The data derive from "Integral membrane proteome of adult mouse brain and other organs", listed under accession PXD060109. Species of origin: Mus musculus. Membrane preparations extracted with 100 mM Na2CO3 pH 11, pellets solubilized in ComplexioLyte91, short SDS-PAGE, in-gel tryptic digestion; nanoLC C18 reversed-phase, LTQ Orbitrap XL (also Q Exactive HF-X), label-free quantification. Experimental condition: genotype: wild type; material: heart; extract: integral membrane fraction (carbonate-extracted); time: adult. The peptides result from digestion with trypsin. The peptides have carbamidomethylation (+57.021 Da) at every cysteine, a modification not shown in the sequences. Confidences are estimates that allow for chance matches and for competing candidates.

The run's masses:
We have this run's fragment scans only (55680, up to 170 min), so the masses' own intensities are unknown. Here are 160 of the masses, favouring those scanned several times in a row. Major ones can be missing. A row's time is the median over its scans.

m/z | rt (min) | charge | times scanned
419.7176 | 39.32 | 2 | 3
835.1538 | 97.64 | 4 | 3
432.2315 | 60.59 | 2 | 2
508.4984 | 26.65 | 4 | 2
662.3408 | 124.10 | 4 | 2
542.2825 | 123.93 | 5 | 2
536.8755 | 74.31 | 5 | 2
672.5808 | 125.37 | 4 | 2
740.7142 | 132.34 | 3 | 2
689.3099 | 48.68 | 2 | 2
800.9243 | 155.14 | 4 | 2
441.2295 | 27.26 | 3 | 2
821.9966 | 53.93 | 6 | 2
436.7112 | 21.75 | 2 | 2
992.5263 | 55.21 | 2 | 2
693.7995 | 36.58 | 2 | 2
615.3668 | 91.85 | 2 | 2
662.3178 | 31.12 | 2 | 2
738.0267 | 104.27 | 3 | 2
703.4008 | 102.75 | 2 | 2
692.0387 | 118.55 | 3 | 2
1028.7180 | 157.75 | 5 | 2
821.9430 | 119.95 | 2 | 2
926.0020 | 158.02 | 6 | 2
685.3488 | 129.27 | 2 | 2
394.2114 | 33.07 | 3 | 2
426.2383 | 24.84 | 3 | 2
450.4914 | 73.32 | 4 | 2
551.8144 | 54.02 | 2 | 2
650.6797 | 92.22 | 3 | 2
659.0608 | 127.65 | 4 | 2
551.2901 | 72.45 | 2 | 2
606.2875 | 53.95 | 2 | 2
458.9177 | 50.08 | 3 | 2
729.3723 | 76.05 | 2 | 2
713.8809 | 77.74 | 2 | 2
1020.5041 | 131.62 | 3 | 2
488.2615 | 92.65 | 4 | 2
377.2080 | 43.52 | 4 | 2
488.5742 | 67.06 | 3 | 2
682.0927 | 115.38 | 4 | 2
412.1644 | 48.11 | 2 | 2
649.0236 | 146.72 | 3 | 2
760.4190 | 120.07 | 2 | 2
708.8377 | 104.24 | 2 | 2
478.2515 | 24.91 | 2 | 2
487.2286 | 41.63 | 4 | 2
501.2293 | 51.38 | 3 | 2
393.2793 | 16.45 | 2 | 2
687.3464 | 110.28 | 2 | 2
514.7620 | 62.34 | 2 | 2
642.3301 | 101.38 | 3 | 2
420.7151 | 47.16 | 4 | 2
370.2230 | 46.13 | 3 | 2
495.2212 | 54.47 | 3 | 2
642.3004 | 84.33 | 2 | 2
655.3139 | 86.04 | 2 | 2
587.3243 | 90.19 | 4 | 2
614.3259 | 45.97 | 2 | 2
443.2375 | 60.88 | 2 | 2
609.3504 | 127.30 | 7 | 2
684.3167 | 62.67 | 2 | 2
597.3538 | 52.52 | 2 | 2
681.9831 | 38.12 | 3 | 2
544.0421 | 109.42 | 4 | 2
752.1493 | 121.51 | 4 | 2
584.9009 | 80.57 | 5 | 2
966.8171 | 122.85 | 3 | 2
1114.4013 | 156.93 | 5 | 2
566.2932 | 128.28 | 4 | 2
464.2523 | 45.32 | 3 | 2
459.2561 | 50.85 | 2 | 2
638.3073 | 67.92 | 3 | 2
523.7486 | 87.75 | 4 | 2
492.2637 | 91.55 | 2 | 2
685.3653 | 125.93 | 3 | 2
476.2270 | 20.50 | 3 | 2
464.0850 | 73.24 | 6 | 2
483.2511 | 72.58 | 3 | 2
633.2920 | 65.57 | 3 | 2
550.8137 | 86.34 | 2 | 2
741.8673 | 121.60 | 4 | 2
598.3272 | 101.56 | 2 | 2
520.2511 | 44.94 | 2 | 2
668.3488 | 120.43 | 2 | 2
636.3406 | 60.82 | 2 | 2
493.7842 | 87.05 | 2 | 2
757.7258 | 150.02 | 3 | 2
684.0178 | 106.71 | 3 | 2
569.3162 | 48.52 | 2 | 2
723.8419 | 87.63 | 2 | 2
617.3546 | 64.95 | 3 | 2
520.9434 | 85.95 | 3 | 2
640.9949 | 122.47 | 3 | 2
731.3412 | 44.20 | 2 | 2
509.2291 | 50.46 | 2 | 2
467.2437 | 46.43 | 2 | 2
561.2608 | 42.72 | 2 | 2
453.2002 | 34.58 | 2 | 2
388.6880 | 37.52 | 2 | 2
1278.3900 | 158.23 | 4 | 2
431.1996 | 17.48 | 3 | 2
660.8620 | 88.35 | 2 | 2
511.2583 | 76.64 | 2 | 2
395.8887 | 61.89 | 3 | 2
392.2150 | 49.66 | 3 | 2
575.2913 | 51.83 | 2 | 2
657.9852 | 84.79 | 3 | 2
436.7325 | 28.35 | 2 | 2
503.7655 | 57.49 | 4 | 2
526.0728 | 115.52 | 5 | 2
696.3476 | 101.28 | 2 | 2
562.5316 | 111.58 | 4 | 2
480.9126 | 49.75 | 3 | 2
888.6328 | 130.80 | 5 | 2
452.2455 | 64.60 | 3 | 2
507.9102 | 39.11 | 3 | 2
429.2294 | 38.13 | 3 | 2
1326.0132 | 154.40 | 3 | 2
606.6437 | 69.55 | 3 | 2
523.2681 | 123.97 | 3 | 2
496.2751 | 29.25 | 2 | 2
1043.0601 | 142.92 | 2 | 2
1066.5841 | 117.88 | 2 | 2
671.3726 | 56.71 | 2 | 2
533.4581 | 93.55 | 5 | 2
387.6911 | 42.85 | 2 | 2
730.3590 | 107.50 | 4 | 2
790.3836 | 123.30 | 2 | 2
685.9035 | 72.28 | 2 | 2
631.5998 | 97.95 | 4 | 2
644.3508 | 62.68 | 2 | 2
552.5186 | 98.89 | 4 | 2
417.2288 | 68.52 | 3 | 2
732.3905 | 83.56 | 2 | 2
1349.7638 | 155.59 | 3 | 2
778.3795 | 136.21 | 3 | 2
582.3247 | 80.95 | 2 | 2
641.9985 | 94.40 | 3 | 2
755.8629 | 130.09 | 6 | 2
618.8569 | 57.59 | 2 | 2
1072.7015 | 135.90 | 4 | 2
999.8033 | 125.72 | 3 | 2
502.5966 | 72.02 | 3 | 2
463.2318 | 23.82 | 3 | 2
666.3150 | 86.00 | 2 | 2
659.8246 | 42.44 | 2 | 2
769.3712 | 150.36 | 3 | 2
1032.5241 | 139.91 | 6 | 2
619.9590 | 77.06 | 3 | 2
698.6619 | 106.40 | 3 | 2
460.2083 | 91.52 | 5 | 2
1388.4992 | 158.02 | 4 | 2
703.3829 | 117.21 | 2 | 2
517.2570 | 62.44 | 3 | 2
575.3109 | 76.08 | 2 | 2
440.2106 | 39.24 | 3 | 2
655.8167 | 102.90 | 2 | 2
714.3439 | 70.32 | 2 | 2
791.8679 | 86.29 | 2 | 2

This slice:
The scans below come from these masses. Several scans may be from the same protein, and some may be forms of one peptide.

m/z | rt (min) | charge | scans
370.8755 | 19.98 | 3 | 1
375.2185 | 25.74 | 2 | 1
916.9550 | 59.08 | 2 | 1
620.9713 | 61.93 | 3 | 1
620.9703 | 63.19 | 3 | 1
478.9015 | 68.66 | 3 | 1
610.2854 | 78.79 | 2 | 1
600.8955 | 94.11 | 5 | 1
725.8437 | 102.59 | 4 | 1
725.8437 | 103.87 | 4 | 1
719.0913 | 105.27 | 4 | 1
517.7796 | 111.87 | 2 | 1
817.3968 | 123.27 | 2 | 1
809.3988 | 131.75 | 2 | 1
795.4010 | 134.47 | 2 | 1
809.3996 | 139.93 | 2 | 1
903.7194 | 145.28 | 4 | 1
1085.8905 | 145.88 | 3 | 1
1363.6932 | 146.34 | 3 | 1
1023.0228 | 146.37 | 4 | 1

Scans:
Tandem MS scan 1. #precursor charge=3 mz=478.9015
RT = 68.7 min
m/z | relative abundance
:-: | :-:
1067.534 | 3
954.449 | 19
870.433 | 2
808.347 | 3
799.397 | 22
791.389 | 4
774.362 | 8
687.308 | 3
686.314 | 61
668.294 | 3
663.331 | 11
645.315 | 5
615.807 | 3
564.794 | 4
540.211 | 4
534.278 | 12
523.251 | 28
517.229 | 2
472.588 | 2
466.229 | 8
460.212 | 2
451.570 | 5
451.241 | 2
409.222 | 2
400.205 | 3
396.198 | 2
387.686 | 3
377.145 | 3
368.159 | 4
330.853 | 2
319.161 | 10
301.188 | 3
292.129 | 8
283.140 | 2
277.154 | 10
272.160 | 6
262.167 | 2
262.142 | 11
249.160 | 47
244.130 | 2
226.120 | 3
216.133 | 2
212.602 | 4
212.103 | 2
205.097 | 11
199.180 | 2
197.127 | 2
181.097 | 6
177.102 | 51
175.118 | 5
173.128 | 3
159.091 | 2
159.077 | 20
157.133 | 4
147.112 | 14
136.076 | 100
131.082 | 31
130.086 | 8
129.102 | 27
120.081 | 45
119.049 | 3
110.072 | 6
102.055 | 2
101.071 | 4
Likeliest peptide: GFYIYQEGSKN[Deamidated]K
Match confidence: near certain, 99%
Alternatives: n/a
Protein: Trifunctional enzyme subunit alpha, mitochondrial (Hadha, Q8BMS1)
Matched peaks:
  147.112 y1
  262.142 y2
  663.331 y6
  791.389 y7
  396.198 y7^2
  954.449 y8
  1067.534 y9
  615.807 y10^2
  205.097 b2
  368.159 b3
  129.102 y1-18
  130.086 y1-17
  244.130 y2-18
  645.315 y6-18
  774.362 y7-17
  387.686 y7-17^2
  177.102 a2
  216.133 SK internal
  249.160 YI-28 internal
  277.154 YI internal
  292.129 YQ internal
  101.071 Q immonium
  102.055 E immonium
  120.081 F immonium
  136.076 Y immonium

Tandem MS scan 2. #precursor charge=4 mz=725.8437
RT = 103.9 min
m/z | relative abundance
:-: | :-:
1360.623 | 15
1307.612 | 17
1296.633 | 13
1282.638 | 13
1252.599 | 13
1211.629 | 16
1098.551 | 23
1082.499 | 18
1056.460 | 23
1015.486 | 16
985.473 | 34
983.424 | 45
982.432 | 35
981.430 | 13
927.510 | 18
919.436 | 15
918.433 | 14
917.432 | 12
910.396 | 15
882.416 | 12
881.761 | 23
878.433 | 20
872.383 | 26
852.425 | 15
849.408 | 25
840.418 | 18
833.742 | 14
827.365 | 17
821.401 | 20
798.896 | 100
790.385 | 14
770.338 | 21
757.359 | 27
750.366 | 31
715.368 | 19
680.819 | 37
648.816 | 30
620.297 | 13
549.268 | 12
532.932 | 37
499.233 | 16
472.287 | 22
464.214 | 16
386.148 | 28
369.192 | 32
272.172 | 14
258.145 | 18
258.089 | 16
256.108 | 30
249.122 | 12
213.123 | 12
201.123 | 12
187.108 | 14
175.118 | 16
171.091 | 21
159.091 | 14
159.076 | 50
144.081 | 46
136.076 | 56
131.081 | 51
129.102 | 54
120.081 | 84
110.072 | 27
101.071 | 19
Likeliest peptide: KYES[Formyl]AYGTQFTPCQLLLDHANNSSK
Match confidence: likely, 75%
Alternatives: n/a
Protein: Trifunctional enzyme subunit alpha, mitochondrial (Hadha, Q8BMS1), if the peptide is right
Matched peaks:
  549.268 y5
  620.297 y6
  757.359 y7
  872.383 y8
  985.473 y9
  1098.551 y10
  1211.629 y11
  750.366 y13^2
  798.896 y14^2
  532.932 y14^3
  849.408 y15^2
  770.338 b6
  827.365 b7
  1056.460 b9
  129.102 y1-18
  790.385 y14-17^2
  840.418 y15-18^2
  910.396 b8-18
  386.148 PCQ internal
  499.233 PCQL internal
  101.071 Q immonium
  110.072 H immonium
  120.081 F immonium
  136.076 Y immonium

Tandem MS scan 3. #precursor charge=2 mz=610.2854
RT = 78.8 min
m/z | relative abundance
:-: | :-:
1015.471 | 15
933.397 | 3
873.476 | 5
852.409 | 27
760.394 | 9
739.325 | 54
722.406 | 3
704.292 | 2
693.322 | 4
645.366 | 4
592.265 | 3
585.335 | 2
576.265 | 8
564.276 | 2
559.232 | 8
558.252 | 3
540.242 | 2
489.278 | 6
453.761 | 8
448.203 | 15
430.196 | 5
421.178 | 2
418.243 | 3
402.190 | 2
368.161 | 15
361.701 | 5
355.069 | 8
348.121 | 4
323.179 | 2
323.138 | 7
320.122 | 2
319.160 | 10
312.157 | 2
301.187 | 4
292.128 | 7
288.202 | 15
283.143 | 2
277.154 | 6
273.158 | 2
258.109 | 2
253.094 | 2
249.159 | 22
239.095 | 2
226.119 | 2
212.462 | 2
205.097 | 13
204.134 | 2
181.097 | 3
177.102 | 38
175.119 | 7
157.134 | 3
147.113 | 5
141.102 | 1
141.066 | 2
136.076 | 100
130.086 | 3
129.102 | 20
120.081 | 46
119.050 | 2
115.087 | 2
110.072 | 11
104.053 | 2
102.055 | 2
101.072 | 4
Against scan 1, this peptide measures about 215.13 Da lighter. Recurring here: scan 1's b2, b3 and y1. Moved by the same mass: that scan's y6 to 448.203 (y4 here), y7 to 576.265 (y5 here), y8 to 739.325 (y6 here), y9 to 852.409 (y7 here).
Likeliest peptide: GFYIYQEGS[Formyl]K
Match confidence: very likely, 85%
Alternatives: n/a
Protein: Trifunctional enzyme subunit alpha, mitochondrial (Hadha, Q8BMS1)
Matched peaks:
  147.113 y1
  319.160 y3
  448.203 y4
  576.265 y5
  739.325 y6
  852.409 y7
  1015.471 y8
  205.097 b2
  368.161 b3
  129.102 y1-18
  130.086 y1-17
  430.196 y4-18
  558.252 y5-18
  559.232 y5-17
  177.102 a2
  249.159 YI-28 internal
  258.109 QE internal
  277.154 YI internal
  292.128 YQ internal
  101.072 Q immonium
  102.055 E immonium
  120.081 F immonium
  136.076 Y immonium

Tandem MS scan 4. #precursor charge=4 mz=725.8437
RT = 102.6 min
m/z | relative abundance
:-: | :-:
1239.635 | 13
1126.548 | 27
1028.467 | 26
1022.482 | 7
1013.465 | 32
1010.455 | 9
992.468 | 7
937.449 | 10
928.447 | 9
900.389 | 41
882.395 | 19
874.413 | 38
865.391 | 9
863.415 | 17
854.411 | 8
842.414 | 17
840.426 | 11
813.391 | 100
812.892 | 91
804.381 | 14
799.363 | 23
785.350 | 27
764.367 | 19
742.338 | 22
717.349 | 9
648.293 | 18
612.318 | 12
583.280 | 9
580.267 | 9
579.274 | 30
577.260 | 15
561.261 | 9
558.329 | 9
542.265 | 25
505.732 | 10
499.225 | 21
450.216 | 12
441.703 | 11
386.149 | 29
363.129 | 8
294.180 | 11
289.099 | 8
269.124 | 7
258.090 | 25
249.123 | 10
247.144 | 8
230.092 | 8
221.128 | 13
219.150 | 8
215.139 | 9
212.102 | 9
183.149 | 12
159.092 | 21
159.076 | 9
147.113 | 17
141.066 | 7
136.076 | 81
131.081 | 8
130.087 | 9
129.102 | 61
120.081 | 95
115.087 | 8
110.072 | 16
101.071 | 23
Likeliest peptide: KYESAYGTQFTPCQLLLDHANNSS[Formyl]K
Match confidence: toss-up, 45%
Alternatives: KYESAYGTQFTPCQLLLDHANNS[Formyl]SK (toss-up, 45%)
Too few site-determining ions to place the modification firmly.
Protein: Trifunctional enzyme subunit alpha, mitochondrial (Hadha, Q8BMS1)
Matched peaks (top candidate):
  147.113 y1
  577.260 y5
  648.293 y6
  785.350 y7
  900.389 y8
  1013.465 y9
  1126.548 y10
  1239.635 y11
  764.367 y13^2
  812.892 y14^2
  542.265 y14^3
  863.415 y15^2
  579.274 b5
  742.338 b6
  799.363 b7
  1028.467 b9
  813.391 b21^3
  129.102 y1-18
  130.087 y1-17
  804.381 y14-17^2
  854.411 y15-18^2
  928.447 y16-17^2
  561.261 b5-18
  882.395 b8-18
  441.703 b8-18^2
  1010.455 b9-18
  505.732 b9-18^2
  992.468 b17-17^2
  131.081 SA-28 internal
  141.066 SA-18 internal
  159.076 SA internal
  221.128 FT-28 internal
  249.123 FT internal
  258.090 PC internal
  289.099 CQ internal
  386.149 PCQ internal
  612.318 PCQLL internal
  101.071 Q immonium
  110.072 H immonium
  120.081 F immonium
  136.076 Y immonium

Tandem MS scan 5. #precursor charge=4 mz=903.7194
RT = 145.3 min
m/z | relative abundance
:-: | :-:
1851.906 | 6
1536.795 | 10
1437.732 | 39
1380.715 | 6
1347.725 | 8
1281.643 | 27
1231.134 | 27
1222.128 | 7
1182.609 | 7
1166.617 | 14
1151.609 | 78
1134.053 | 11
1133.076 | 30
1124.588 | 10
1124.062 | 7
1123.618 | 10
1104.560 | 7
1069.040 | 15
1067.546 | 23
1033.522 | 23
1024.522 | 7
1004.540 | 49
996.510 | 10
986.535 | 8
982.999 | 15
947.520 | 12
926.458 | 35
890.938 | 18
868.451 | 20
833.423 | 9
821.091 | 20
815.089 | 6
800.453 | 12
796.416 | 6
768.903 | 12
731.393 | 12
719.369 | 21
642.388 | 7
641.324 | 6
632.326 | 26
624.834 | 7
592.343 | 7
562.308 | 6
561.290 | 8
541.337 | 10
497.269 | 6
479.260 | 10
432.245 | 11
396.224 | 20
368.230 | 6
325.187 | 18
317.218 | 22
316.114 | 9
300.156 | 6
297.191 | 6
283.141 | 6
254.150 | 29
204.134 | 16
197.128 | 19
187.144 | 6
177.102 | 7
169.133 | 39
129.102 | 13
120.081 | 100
Likeliest peptide: KLDALTTGFGFPVGAATLADEVGVDVAQHVAEDLGK
Match confidence: near certain, 99%
Alternatives: n/a
Protein: Trifunctional enzyme subunit alpha, mitochondrial (Hadha, Q8BMS1)
Matched peaks:
  204.134 y2
  317.218 y3
  432.245 y4
  561.290 y5
  632.326 y6
  731.393 y7
  868.451 y8
  996.510 y9
  1067.546 y10
  1166.617 y11
  1281.643 y12
  641.324 y12^2
  1380.715 y13
  1437.732 y14
  719.369 y14^2
  1536.795 y15
  768.903 y15^2
  833.423 y16^2
  890.938 y17^2
  1851.906 y18
  926.458 y18^2
  982.999 y19^2
  1033.522 y20^2
  1069.040 y21^2
  1104.560 y22^2
  1133.076 y23^2
  1182.609 y24^2
  1231.134 y25^2
  821.091 y25^3
  1024.522 y31^3
  541.337 b5
  800.453 b8
  947.520 b9
  1004.540 b10
  1151.609 b11
  624.834 b12^2
  1347.725 b13
  129.102 y1-18
  1124.062 y23-18^2
  1222.128 y25-18^2
  986.535 b10-18
  1123.618 a11
  169.133 PV-28 internal
  197.128 PV internal
  254.150 PVG internal
  300.156 LDA internal
  316.114 ADE internal
  325.187 PVGA internal
  396.224 PVGAA internal
  497.269 PVGAAT internal
  120.081 F immonium

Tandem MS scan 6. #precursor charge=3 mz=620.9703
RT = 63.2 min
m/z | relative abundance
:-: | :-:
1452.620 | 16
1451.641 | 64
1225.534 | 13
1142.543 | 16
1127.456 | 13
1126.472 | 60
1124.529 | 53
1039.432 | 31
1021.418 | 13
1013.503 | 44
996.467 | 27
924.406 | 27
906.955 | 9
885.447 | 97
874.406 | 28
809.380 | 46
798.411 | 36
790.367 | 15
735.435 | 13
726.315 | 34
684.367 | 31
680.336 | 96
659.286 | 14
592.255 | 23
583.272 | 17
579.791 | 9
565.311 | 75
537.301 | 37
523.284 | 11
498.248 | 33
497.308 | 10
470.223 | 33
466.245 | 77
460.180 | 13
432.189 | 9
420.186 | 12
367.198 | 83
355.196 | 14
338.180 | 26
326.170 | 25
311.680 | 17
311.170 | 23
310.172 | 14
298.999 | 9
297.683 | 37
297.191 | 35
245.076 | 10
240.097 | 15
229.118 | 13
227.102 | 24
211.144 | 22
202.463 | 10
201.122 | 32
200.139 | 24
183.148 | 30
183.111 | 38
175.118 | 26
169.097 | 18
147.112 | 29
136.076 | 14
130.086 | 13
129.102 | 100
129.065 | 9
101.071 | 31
Likeliest peptide: LPAKPEVSS[Formyl]DEDVQYR
Match confidence: very likely, 85%
Alternatives: n/a
Protein: Trifunctional enzyme subunit alpha, mitochondrial (Hadha, Q8BMS1)
Matched peaks:
  175.118 y1
  338.180 y2
  466.245 y3
  565.311 y4
  680.336 y5
  809.380 y6
  924.406 y7
  1039.432 y8
  1126.472 y9
  1225.534 y10
  1451.641 y12
  726.315 y12^2
  790.367 y13^2
  874.406 y15^2
  583.272 y15^3
  211.144 b2
  735.435 b7
  1021.418 y8-18
  310.172 b6-17^2
  183.148 a2
  297.191 PAK internal
  326.170 PEV internal
  355.196 KPE internal
  523.284 PAKPE internal
  101.071 Q immonium
  136.076 Y immonium

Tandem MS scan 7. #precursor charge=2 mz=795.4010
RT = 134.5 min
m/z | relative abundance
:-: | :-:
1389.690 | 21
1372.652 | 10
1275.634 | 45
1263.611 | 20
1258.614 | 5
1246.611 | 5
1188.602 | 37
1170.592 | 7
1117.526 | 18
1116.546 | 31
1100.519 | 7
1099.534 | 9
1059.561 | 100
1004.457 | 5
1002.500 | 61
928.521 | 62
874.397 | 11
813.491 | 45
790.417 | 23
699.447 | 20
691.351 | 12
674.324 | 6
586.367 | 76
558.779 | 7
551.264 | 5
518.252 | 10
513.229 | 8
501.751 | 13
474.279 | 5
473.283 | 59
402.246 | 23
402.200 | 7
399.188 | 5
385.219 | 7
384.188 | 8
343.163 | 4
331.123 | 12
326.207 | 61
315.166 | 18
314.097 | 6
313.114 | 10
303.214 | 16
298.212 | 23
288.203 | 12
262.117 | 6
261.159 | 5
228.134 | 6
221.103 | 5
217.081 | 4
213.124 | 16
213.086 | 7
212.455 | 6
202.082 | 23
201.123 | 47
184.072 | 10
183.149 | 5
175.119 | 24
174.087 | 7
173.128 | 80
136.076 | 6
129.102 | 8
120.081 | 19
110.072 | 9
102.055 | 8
Likeliest peptide: SLNSEMDNILANLR
Match confidence: near certain, 99%
Alternatives: n/a
Protein: Trifunctional enzyme subunit alpha, mitochondrial (Hadha, Q8BMS1)
Matched peaks:
  175.119 y1
  288.203 y2
  402.246 y3
  473.283 y4
  586.367 y5
  699.447 y6
  813.491 y7
  928.521 y8
  1059.561 y9
  1188.602 y10
  1275.634 y11
  1389.690 y12
  201.123 b2
  315.166 b3
  402.200 b4
  1117.526 b10
  385.219 y3-17
  1170.592 y10-18
  1258.614 y11-17
  1372.652 y12-17
  384.188 b4-18
  513.229 b5-18
  173.128 a2
  174.087 NS-28 internal
  184.072 NS-18 internal
  202.082 NS internal
  217.081 SE internal
  228.134 LN internal
  298.212 ILA internal
  313.114 NSE-18 internal
  331.123 NSE internal
  343.163 DNI internal
  102.055 E immonium

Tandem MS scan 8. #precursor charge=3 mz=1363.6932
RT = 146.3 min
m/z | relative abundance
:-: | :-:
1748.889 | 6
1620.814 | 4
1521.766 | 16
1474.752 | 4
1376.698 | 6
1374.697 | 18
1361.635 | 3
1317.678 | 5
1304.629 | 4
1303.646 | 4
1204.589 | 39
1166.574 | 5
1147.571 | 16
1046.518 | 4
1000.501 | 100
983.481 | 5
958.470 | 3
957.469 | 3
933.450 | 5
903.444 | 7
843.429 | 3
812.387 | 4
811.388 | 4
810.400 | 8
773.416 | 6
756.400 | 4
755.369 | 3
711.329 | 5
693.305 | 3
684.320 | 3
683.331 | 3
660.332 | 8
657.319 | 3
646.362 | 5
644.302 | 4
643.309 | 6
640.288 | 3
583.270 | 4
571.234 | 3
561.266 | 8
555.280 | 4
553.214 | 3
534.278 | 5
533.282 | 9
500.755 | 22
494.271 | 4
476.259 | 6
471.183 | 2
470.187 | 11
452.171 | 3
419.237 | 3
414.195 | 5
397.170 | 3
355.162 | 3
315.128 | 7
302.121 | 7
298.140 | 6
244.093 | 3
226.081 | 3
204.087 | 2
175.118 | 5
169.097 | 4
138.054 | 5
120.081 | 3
Likeliest peptide: FVNEAVLCLQEGILATPAEGDIGAVFGLGFPPCLGGPFR
Match confidence: near certain, 99%
Alternatives: n/a
Protein: Trifunctional enzyme subunit alpha, mitochondrial (Hadha, Q8BMS1)
Matched peaks:
  175.118 y1
  419.237 y3
  476.259 y4
  533.282 y5
  646.362 y6
  903.444 y8
  1000.501 y9
  500.755 y9^2
  1147.571 y10
  1204.589 y11
  1317.678 y12
  1374.697 y13
  1521.766 y14
  1620.814 y15
  1748.889 y17
  561.266 b5
  660.332 b6
  773.416 b7
  933.450 b8
  1046.518 b9
  1303.646 b11
  983.481 y9-17
  643.309 b6-17
  756.400 b7-17
  169.097 PA internal
  226.081 NE-18 internal
  244.093 NE internal
  298.140 PAE internal
  315.128 NEA internal
  355.162 PAEG internal
  414.195 VNEA internal
  470.187 PAEGD internal
  583.270 PAEGDI internal
  120.081 F immonium

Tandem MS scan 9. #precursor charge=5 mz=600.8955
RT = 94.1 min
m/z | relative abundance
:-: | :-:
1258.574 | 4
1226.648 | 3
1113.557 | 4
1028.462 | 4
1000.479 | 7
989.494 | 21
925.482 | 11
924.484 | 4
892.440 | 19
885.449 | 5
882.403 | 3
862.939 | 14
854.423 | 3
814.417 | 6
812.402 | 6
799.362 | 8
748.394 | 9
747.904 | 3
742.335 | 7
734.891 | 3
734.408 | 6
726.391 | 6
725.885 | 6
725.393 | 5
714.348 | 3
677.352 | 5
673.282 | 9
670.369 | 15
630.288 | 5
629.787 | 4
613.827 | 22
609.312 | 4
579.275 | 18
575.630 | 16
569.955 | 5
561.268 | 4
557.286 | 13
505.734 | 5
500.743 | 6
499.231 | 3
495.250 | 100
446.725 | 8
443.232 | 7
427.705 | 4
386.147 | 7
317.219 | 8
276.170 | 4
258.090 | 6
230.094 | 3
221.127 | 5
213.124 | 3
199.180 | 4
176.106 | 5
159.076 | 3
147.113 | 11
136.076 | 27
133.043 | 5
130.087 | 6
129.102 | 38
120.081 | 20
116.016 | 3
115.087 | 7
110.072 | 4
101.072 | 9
Likeliest peptide: KYESAYGTQFTPCQLLLDHANNSSKK
Match confidence: near certain, 99%
Alternatives: n/a
Protein: Trifunctional enzyme subunit alpha, mitochondrial (Hadha, Q8BMS1)
Matched peaks:
  147.113 y1
  677.352 y6
  748.394 y7
  885.449 y8
  443.232 y8^2
  1000.479 y9
  500.743 y9^2
  1113.557 y10
  557.286 y10^2
  1226.648 y11
  613.827 y11^2
  670.369 y12^2
  814.417 y14^2
  862.939 y15^2
  575.630 y15^3
  609.312 y16^3
  579.275 b5
  742.335 b6
  799.362 b7
  1028.462 b9
  129.102 y1-18
  130.087 y1-17
  725.393 y13-18^2
  725.885 y13-17^2
  854.423 y15-17^2
  561.268 b5-18
  882.403 b8-18
  505.734 b9-18^2
  1258.574 b11-18
  629.787 b11-18^2
  630.288 b11-17^2
  714.348 a6
  159.076 SA internal
  230.094 PC-28 internal
  258.090 PC internal
  386.147 PCQ internal
  499.231 PCQL internal
  101.072 Q immonium
  110.072 H immonium
  120.081 F immonium
  133.043 C(cam) immonium
  136.076 Y immonium
  726.391 y13-17^2 13C

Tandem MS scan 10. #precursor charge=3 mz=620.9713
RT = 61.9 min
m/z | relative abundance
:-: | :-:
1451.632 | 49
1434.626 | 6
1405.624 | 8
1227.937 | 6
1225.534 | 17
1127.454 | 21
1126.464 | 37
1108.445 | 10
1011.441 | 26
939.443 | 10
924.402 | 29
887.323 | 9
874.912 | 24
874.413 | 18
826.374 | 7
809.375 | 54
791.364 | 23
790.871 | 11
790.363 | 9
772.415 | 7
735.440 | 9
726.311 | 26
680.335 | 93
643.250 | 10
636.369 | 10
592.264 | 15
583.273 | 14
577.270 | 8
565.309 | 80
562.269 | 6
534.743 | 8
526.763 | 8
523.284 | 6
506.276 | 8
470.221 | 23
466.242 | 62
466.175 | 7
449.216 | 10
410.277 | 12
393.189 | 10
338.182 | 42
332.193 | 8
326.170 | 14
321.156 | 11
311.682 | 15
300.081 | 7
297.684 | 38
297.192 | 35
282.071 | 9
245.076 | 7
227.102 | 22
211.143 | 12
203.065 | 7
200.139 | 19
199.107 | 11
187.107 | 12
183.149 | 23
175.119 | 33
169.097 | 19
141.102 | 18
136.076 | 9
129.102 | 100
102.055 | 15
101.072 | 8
The same precursor as scan 6. A modification may sit on another residue here, which would move the fragments between the two sites. Recurring here: scan 6's y7, y9, y10, y12, y12^2, y13^2, y15^2 and y15^3.
Likeliest peptide: LPAKPEVS[Formyl]SDEDVQYR
Match confidence: very likely, 85%
Alternatives: n/a
Protein: Trifunctional enzyme subunit alpha, mitochondrial (Hadha, Q8BMS1)
Matched peaks:
  175.119 y1
  338.182 y2
  466.242 y3
  565.309 y4
  680.335 y5
  809.375 y6
  924.402 y7
  1011.441 y8
  1126.464 y9
  1225.534 y10
  1451.632 y12
  726.311 y12^2
  790.363 y13^2
  874.413 y15^2
  583.273 y15^3
  211.143 b2
  410.277 b4
  636.369 b6
  735.440 b7
  526.763 b10^2
  321.156 y2-17
  449.216 y3-17
  791.364 y6-18
  1108.445 y9-18
  183.149 a2
  141.102 PA-28 internal
  169.097 PA internal
  199.107 PE-28 internal
  200.139 AK internal
  203.065 S[Formyl]S internal
  227.102 PE internal
  245.076 DE internal
  297.192 PAK internal
  326.170 PEV internal
  523.284 PAKPE internal
  101.072 Q immonium
  102.055 E immonium
  136.076 Y immonium
  790.871 y13^2 13C
  874.912 y15^2 13C

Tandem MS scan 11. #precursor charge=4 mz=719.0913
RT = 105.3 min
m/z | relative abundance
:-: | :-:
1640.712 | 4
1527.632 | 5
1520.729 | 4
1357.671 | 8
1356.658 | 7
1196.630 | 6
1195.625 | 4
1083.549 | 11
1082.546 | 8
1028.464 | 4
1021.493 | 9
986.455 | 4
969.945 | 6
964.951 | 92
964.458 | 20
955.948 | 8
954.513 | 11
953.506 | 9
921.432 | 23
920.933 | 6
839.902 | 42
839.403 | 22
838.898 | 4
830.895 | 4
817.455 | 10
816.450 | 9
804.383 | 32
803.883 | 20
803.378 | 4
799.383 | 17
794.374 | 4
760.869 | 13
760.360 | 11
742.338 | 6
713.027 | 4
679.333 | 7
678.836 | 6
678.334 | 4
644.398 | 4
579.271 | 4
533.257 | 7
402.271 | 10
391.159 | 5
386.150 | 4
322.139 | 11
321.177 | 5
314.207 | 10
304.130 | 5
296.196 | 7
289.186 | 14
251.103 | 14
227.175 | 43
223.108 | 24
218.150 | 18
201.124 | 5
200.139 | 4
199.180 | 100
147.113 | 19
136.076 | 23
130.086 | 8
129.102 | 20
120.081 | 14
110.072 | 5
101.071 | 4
Likeliest peptide: KYESAYGTQFTPCQLLLDHANN[Deamidated]SSK
Match confidence: toss-up, 45%
Alternatives: KYESAYGTQFTPCQLLLDHAN[Deamidated]NSSK (long shot, 25%)
Too few site-determining ions to place the modification firmly.
Protein: Trifunctional enzyme subunit alpha, mitochondrial (Hadha, Q8BMS1), if the peptide is right
Matched peaks (top candidate):
  147.113 y1
  321.177 y3
  986.455 y9
  799.383 y14^2
  533.257 y14^3
  579.271 b5
  742.338 b6
  1028.464 b9
  129.102 y1-18
  130.086 y1-17
  101.071 Q immonium
  110.072 H immonium
  120.081 F immonium
  136.076 Y immonium

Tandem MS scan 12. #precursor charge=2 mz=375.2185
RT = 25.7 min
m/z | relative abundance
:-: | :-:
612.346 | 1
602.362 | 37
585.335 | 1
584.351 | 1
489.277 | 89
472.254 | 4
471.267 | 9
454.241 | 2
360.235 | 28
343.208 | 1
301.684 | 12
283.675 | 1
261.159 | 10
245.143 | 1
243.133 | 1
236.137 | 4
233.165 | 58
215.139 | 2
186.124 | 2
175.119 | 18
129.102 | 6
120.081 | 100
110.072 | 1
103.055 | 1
Likeliest peptide: FLVGSAR
Match confidence: very likely, 90%
Alternatives: n/a
Protein: Transmembrane and coiled-coil domain-containing protein 3 (Tmco3, Q8BH01)
Matched peaks:
  175.119 y1
  489.277 y5
  245.143 y5^2
  602.362 y6
  301.684 y6^2
  261.159 b2
  471.267 y5-18
  472.254 y5-17
  236.137 y5-18^2
  584.351 y6-18
  585.335 y6-17
  233.165 a2
  120.081 F immonium

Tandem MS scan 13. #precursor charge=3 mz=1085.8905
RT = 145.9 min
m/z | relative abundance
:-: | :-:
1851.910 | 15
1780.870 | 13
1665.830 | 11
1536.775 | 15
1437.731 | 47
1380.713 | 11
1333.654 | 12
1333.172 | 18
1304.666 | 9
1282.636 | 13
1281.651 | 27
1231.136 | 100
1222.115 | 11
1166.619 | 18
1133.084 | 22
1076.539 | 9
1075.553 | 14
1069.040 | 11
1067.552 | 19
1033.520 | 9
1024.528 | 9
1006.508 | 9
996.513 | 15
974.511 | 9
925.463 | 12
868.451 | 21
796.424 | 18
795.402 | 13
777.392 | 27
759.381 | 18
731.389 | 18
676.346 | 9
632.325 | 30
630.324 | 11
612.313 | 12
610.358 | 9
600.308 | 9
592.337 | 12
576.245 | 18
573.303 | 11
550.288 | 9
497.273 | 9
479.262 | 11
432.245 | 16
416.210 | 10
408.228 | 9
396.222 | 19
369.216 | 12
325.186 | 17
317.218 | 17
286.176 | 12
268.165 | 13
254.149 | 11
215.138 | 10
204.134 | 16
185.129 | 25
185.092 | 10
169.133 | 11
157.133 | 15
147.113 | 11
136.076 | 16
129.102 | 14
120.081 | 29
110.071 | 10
Against scan 5, this peptide measures about 356.20 Da lighter. Recurring here: that scan's y11, y12, y13, y14, y18, y20^2, y21^2 and y25^2. Shifted by that mass: scan 5's b11 to 795.402 (b8 here).
Likeliest peptide: ALTTGFGFPVGAATLADEVGVDVAQHVAEDLGK
Match confidence: near certain, 99%
Alternatives: n/a
Protein: Trifunctional enzyme subunit alpha, mitochondrial (Hadha, Q8BMS1)
Matched peaks:
  147.113 y1
  204.134 y2
  317.218 y3
  432.245 y4
  632.325 y6
  731.389 y7
  868.451 y8
  996.513 y9
  1067.552 y10
  1166.619 y11
  1281.651 y12
  1380.713 y13
  1437.731 y14
  1665.830 y16
  1780.870 y17
  1851.910 y18
  1033.520 y20^2
  1069.040 y21^2
  1231.136 y25^2
  1304.666 y26^2
  1333.172 y27^2
  185.129 b2
  286.176 b3
  795.402 b8
  129.102 y1-18
  1222.115 y25-18^2
  268.165 b3-18
  369.216 b4-18
  573.303 b6-18
  630.324 b7-18
  777.392 b8-18
  157.133 a2
  215.138 LT internal
  254.149 PVG internal
  325.186 PVGA internal
  396.222 PVGAA internal
  497.273 PVGAAT internal
  110.071 H immonium
  120.081 F immonium

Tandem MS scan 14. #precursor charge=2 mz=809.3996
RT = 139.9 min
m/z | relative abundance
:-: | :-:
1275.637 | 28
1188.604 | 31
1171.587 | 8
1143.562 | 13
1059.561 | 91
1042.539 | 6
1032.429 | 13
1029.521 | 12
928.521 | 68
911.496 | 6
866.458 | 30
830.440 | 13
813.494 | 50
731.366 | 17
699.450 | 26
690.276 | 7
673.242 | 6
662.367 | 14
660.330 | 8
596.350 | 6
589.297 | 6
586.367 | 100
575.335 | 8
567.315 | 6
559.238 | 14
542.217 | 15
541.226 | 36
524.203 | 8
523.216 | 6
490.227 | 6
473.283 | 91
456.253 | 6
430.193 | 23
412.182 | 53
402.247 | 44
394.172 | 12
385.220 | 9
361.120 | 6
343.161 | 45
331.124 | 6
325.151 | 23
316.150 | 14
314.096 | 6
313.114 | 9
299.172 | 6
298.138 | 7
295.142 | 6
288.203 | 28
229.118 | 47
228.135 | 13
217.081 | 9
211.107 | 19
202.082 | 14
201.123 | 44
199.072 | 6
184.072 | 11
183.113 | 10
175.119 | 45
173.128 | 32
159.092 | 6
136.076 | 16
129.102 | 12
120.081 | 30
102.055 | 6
Relative to scan 7, the neutral mass is about 28.00 Da heavier. The peaks in common include scan 7's y4, y5, y6, y7, y8, y9, y10 and y11. Shifted by that mass: that scan's b2 to 229.118, b3 to 343.161, b4 to 430.193.
Likeliest peptide: [Formyl]-SLNSEMDNILANLR
Match confidence: likely, 80%
Alternatives: S[Formyl]LNSEMDNILANLR (long shot, 10%)
Too few site-determining ions to place the modification firmly.
Protein: Trifunctional enzyme subunit alpha, mitochondrial (Hadha, Q8BMS1)
Matched peaks (top candidate):
  175.119 y1
  288.203 y2
  402.247 y3
  473.283 y4
  586.367 y5
  699.450 y6
  813.494 y7
  928.521 y8
  1059.561 y9
  1188.604 y10
  1275.637 y11
  229.118 b2
  343.161 b3
  430.193 b4
  559.238 b5
  690.276 b6
  1032.429 b9
  385.220 y3-17
  456.253 y4-17
  911.496 y8-17
  1042.539 y9-17
  1171.587 y10-17
  211.107 b2-18
  325.151 b3-18
  412.182 b4-18
  541.226 b5-18
  201.123 a2
  184.072 NS-18 internal
  199.072 SE-18 internal
  202.082 NS internal
  217.081 SE internal
  228.135 LN internal
  299.172 LAN internal
  313.114 NSE-18 internal
  331.124 NSE internal
  361.120 MDN internal
  102.055 E immonium

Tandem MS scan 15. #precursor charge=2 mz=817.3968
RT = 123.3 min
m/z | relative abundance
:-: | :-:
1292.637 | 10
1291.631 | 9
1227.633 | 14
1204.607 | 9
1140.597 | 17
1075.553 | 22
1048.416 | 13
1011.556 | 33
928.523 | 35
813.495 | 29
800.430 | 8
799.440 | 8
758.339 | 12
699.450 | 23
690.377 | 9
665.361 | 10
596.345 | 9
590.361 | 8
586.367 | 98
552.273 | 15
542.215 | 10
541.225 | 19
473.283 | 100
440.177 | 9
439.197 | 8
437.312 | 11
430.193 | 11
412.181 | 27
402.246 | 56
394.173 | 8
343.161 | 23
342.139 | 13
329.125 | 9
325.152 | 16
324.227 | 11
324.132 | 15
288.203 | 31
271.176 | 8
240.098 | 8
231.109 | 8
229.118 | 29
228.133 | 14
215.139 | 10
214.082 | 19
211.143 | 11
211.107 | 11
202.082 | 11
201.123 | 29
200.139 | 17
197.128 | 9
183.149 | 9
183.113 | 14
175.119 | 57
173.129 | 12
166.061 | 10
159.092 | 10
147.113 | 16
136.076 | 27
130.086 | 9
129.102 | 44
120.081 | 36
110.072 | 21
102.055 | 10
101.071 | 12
Relative to scan 7, the neutral mass is about 43.99 Da heavier. Shared peaks include scan 7's y1, y2, y3, y4, y5, y6, y7 and y8.
Likeliest peptide: [Formyl]-SLNSEM[Oxidation]DNILANLR
Match confidence: toss-up, 55%
Alternatives: S[Formyl]LNSEM[Oxidation]DNILANLR (long shot, 30%)
Too few site-determining ions to place the modification firmly.
Protein: Trifunctional enzyme subunit alpha, mitochondrial (Hadha, Q8BMS1)
Matched peaks (top candidate):
  175.119 y1
  288.203 y2
  402.246 y3
  473.283 y4
  586.367 y5
  699.450 y6
  813.495 y7
  928.523 y8
  1075.553 y9
  1204.607 y10
  1291.631 y11
  229.118 b2
  343.161 b3
  430.193 b4
  1048.416 b9
  271.176 y2-17
  1011.556 y9-64
  1140.597 y10-64
  1227.633 y11-64
  211.107 b2-18
  325.152 b3-18
  412.181 b4-18
  541.225 b5-18
  542.215 b5-17
  201.123 a2
  200.139 LN-28 internal
  202.082 NS internal
  228.133 LN internal
  102.055 E immonium
  1292.637 y11 13C

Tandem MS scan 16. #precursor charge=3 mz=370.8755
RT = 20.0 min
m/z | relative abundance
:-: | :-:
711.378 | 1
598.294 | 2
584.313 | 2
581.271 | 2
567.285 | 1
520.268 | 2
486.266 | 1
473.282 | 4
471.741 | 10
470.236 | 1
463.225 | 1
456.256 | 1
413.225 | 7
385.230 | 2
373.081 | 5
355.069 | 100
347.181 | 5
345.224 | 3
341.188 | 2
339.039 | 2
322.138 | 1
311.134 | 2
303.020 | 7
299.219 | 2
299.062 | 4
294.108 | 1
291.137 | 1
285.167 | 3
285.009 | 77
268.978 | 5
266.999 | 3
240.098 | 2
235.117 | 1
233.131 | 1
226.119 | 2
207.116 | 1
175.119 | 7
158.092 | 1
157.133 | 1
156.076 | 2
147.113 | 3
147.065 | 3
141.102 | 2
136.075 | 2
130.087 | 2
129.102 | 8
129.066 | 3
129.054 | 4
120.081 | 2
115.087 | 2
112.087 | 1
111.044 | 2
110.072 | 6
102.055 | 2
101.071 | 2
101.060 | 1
Likeliest peptide: RQQPQQGLR
Match confidence: very likely, 90%
Alternatives: n/a
Protein: Atlastin-2 (Atl2, Q6PA06)
Matched peaks:
  175.119 y1
  345.224 y3
  473.282 y4
  285.167 b2
  413.225 b3
  207.116 b3^2
  158.092 y1-17
  456.256 y4-17
  584.313 y5-17
  341.188 y6-17^2
  385.230 a3
  101.071 Q immonium
  112.087 R-17 immonium

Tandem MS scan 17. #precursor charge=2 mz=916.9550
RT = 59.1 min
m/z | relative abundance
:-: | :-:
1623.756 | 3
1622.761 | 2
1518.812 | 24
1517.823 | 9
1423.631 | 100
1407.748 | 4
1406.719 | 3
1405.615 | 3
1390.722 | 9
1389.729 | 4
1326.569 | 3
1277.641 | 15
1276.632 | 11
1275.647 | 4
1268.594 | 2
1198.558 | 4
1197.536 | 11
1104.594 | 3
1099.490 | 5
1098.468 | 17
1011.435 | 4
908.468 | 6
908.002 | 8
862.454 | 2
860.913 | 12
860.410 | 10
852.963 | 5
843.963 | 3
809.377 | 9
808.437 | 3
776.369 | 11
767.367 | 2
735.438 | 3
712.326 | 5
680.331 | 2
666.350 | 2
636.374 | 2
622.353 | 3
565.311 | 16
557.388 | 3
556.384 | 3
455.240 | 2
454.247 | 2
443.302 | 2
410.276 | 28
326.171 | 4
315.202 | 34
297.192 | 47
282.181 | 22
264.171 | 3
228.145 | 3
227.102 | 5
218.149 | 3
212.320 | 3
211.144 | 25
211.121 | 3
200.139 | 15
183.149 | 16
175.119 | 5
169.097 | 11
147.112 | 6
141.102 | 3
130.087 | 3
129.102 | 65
Relative to scan 6, this peptide measures about 27.99 Da lighter. Recurring here: scan 6's b2, b7, y1, y4, y5 and y6. Moved by the same mass, divided by the ion's charge: that scan's y8 to 1011.435, y9 to 1098.468, y10 to 1197.536, y12 to 1423.631, y12^2 to 712.326.
Likeliest peptide: LPAKPEVSSDEDVQYR
Match confidence: near certain, 99%
Alternatives: n/a
Protein: Trifunctional enzyme subunit alpha, mitochondrial (Hadha, Q8BMS1)
Matched peaks:
  175.119 y1
  565.311 y4
  680.331 y5
  809.377 y6
  1011.435 y8
  1098.468 y9
  1197.536 y10
  1326.569 y11
  1423.631 y12
  712.326 y12^2
  776.369 y13^2
  1622.761 y14
  860.410 y15^2
  211.144 b2
  282.181 b3
  410.276 b4
  636.374 b6
  735.438 b7
  1268.594 b12
  1405.615 y12-18
  767.367 y13-18^2
  264.171 b3-18
  183.149 a2
  141.102 PA-28 internal
  169.097 PA internal
  200.139 AK internal
  227.102 PE internal
  297.192 PAK internal
  326.171 PEV internal
  622.353 PAKPEV internal
  860.913 y15^2 13C
  1623.756 y14 13C

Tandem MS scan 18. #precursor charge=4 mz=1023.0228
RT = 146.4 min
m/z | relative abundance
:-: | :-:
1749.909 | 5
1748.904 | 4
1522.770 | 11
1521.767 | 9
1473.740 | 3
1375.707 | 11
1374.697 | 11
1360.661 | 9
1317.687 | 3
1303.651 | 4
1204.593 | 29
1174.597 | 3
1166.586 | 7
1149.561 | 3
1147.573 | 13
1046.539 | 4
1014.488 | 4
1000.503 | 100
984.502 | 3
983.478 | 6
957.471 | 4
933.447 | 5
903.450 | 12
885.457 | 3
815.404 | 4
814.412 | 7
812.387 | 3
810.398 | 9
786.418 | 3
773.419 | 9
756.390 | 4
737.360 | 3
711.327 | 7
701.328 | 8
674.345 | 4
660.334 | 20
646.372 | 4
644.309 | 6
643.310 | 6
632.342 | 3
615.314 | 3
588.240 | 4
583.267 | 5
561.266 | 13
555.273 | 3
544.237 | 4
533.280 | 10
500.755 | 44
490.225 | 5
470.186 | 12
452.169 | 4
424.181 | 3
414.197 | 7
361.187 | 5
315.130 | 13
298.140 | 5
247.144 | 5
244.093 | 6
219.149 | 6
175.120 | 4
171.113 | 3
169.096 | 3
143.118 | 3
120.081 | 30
Same neutral mass as scan 8, at another charge and at about the same time. The peaks in common include that scan's y9, y9^2, y10, y11, y12, y13, y14 and y17.
Likeliest peptide: FVNEAVLCLQEGILATPAEGDIGAVFGLGFPPCLGGPFR
Match confidence: near certain, 99%
Alternatives: n/a
Protein: Trifunctional enzyme subunit alpha, mitochondrial (Hadha, Q8BMS1)
Matched peaks:
  175.120 y1
  533.280 y5
  646.372 y6
  903.450 y8
  1000.503 y9
  500.755 y9^2
  1147.573 y10
  1204.593 y11
  1317.687 y12
  1374.697 y13
  1521.767 y14
  1748.904 y17
  247.144 b2
  361.187 b3
  490.225 b4
  561.266 b5
  660.334 b6
  773.419 b7
  933.447 b8
  1046.539 b9
  1174.597 b10
  1360.661 b12
  1473.740 b13
  983.478 y9-17
  544.237 b5-17
  643.310 b6-17
  756.390 b7-17
  219.149 a2
  632.342 a6
  143.118 AV-28 internal
  169.096 PA internal
  171.113 AV internal
  244.093 NE internal
  298.140 PAE internal
  315.130 NEA internal
  414.197 VNEA internal
  470.186 PAEGD internal
  120.081 F immonium
  1375.707 y13 13C
  1522.770 y14 13C
  1749.909 y17 13C

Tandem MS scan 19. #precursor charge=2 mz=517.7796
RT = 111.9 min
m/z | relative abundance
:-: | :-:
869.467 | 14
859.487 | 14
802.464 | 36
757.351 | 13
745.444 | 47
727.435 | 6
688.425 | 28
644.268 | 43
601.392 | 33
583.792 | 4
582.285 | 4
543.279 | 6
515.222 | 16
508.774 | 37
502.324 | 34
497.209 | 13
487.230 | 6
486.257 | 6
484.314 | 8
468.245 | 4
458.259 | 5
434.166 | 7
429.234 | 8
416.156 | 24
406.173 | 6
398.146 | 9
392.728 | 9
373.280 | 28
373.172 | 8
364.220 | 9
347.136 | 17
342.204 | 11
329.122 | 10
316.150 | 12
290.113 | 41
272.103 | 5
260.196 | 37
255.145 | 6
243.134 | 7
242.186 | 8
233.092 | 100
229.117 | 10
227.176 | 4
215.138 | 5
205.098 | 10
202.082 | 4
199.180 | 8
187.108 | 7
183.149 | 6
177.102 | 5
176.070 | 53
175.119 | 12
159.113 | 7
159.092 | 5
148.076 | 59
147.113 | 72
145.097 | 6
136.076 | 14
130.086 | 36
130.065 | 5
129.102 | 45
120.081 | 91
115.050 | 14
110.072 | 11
Likeliest peptide: [Formyl]-FGGGSVELLK
Match confidence: very likely, 90%
Alternatives: n/a
Protein: Trifunctional enzyme subunit alpha, mitochondrial (Hadha, Q8BMS1)
Matched peaks:
  147.113 y1
  260.196 y2
  373.280 y3
  502.324 y4
  601.392 y5
  688.425 y6
  745.444 y7
  802.464 y8
  859.487 y9
  176.070 b1
  233.092 b2
  290.113 b3
  347.136 b4
  434.166 b5
  129.102 y1-18
  130.086 y1-17
  242.186 y2-18
  484.314 y4-18
  727.435 y7-18
  364.220 y7-18^2
  392.728 y8-18^2
  272.103 b3-18
  329.122 b4-18
  416.156 b5-18
  515.222 b6-18
  644.268 b7-18
  757.351 b8-18
  148.076 a1
  205.098 a2
  406.173 a5
  508.774 prec-18^2
  115.050 GG internal
  159.113 SV-28 internal
  187.108 SV internal
  199.180 LL-28 internal
  202.082 GGS internal
  215.138 EL-28 internal
  227.176 LL internal
  229.117 VE internal
  243.134 EL internal
  316.150 SVE internal
  342.204 VEL internal
  373.172 GSVE internal
  429.234 SVEL internal
  120.081 F immonium

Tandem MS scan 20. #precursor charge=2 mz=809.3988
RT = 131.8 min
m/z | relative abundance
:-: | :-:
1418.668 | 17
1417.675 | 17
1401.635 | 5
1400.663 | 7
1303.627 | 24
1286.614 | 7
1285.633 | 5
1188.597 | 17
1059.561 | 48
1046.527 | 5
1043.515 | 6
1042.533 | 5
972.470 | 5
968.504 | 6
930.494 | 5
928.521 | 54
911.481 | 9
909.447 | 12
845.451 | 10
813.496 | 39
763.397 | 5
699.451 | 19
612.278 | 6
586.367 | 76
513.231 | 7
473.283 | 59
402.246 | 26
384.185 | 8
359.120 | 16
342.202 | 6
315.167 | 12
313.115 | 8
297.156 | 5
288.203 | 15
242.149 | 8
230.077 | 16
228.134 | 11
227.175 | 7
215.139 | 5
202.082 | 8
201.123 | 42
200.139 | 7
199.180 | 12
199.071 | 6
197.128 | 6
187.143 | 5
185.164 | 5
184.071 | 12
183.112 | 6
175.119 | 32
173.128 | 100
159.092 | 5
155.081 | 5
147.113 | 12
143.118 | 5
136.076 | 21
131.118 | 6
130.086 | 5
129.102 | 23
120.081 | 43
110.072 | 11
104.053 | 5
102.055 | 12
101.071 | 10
Compared with scan 7, this peptide measures about 28.00 Da heavier. Recurring here: that scan's y3, y4, y5, y6, y7, y8, y9 and y10. Shifted by that mass: scan 7's y11 to 1303.627, y12 to 1417.675.
Likeliest peptide: SLNS[Formyl]EMDNILANLR
Match confidence: very likely, 90%
Alternatives: n/a
Protein: Trifunctional enzyme subunit alpha, mitochondrial (Hadha, Q8BMS1)
Matched peaks:
  175.119 y1
  288.203 y2
  402.246 y3
  473.283 y4
  586.367 y5
  699.451 y6
  813.496 y7
  928.521 y8
  1059.561 y9
  1188.597 y10
  1303.627 y11
  1417.675 y12
  201.123 b2
  315.167 b3
  1042.533 y9-17
  1286.614 y11-17
  183.112 b2-18
  297.156 b3-18
  173.128 a2
  199.180 IL-28 internal
  200.139 LN-28 internal
  202.082 NS[Formyl]-28 internal
  227.175 IL internal
  228.134 LN internal
  230.077 NS[Formyl] internal
  359.120 NS[Formyl]E internal
  102.055 E immonium
  104.053 M immonium
  1418.668 y12 13C

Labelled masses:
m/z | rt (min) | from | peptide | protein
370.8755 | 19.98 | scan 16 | RQQPQQGLR | Atl2
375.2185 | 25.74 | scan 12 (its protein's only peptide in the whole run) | FLVGSAR | Tmco3 (rests on one peptide)
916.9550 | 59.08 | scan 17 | LPAKPEVSSDEDVQYR | Hadha
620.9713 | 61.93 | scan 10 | LPAKPEVS[Formyl]SDEDVQYR | Hadha
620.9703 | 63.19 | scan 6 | LPAKPEVSS[Formyl]DEDVQYR | Hadha
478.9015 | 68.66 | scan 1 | GFYIYQEGSKN[Deamidated]K | Hadha
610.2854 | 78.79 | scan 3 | GFYIYQEGS[Formyl]K | Hadha
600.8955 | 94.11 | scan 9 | KYESAYGTQFTPCQLLLDHANNSSKK | Hadha
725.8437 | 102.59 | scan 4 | KYESAYGTQFTPCQLLLDHANNSS[Formyl]K (site uncertain) | Hadha
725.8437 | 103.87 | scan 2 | KYES[Formyl]AYGTQFTPCQLLLDHANNSSK (uncertain) | Hadha, if the peptide is right
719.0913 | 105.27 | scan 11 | KYESAYGTQFTPCQLLLDHANN[Deamidated]SSK (only a guess) | Hadha, if the peptide is right
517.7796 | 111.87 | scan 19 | [Formyl]-FGGGSVELLK | Hadha
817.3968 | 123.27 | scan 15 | [Formyl]-SLNSEM[Oxidation]DNILANLR (site uncertain) | Hadha
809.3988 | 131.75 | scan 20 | SLNS[Formyl]EMDNILANLR | Hadha
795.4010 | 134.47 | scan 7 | SLNSEMDNILANLR | Hadha
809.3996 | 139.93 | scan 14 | [Formyl]-SLNSEMDNILANLR (site uncertain) | Hadha
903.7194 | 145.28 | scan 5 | KLDALTTGFGFPVGAATLADEVGVDVAQHVAEDLGK | Hadha
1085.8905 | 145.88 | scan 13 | ALTTGFGFPVGAATLADEVGVDVAQHVAEDLGK | Hadha
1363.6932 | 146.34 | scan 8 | FVNEAVLCLQEGILATPAEGDIGAVFGLGFPPCLGGPFR | Hadha
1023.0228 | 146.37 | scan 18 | FVNEAVLCLQEGILATPAEGDIGAVFGLGFPPCLGGPFR | Hadha

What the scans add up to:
- Scans 1, 3, 4, 5, 6, 7, 8, 9, 10, 13, 14, 15, 17, 18, 19 and 20: 10 peptides of Trifunctional enzyme subunit alpha, mitochondrial (Hadha, Q8BMS1). These scans cover residues 570-605, 611-620, 635-676, 681-719 and 735-760 of its 763 residues. Scans 2 and 11 may belong here too.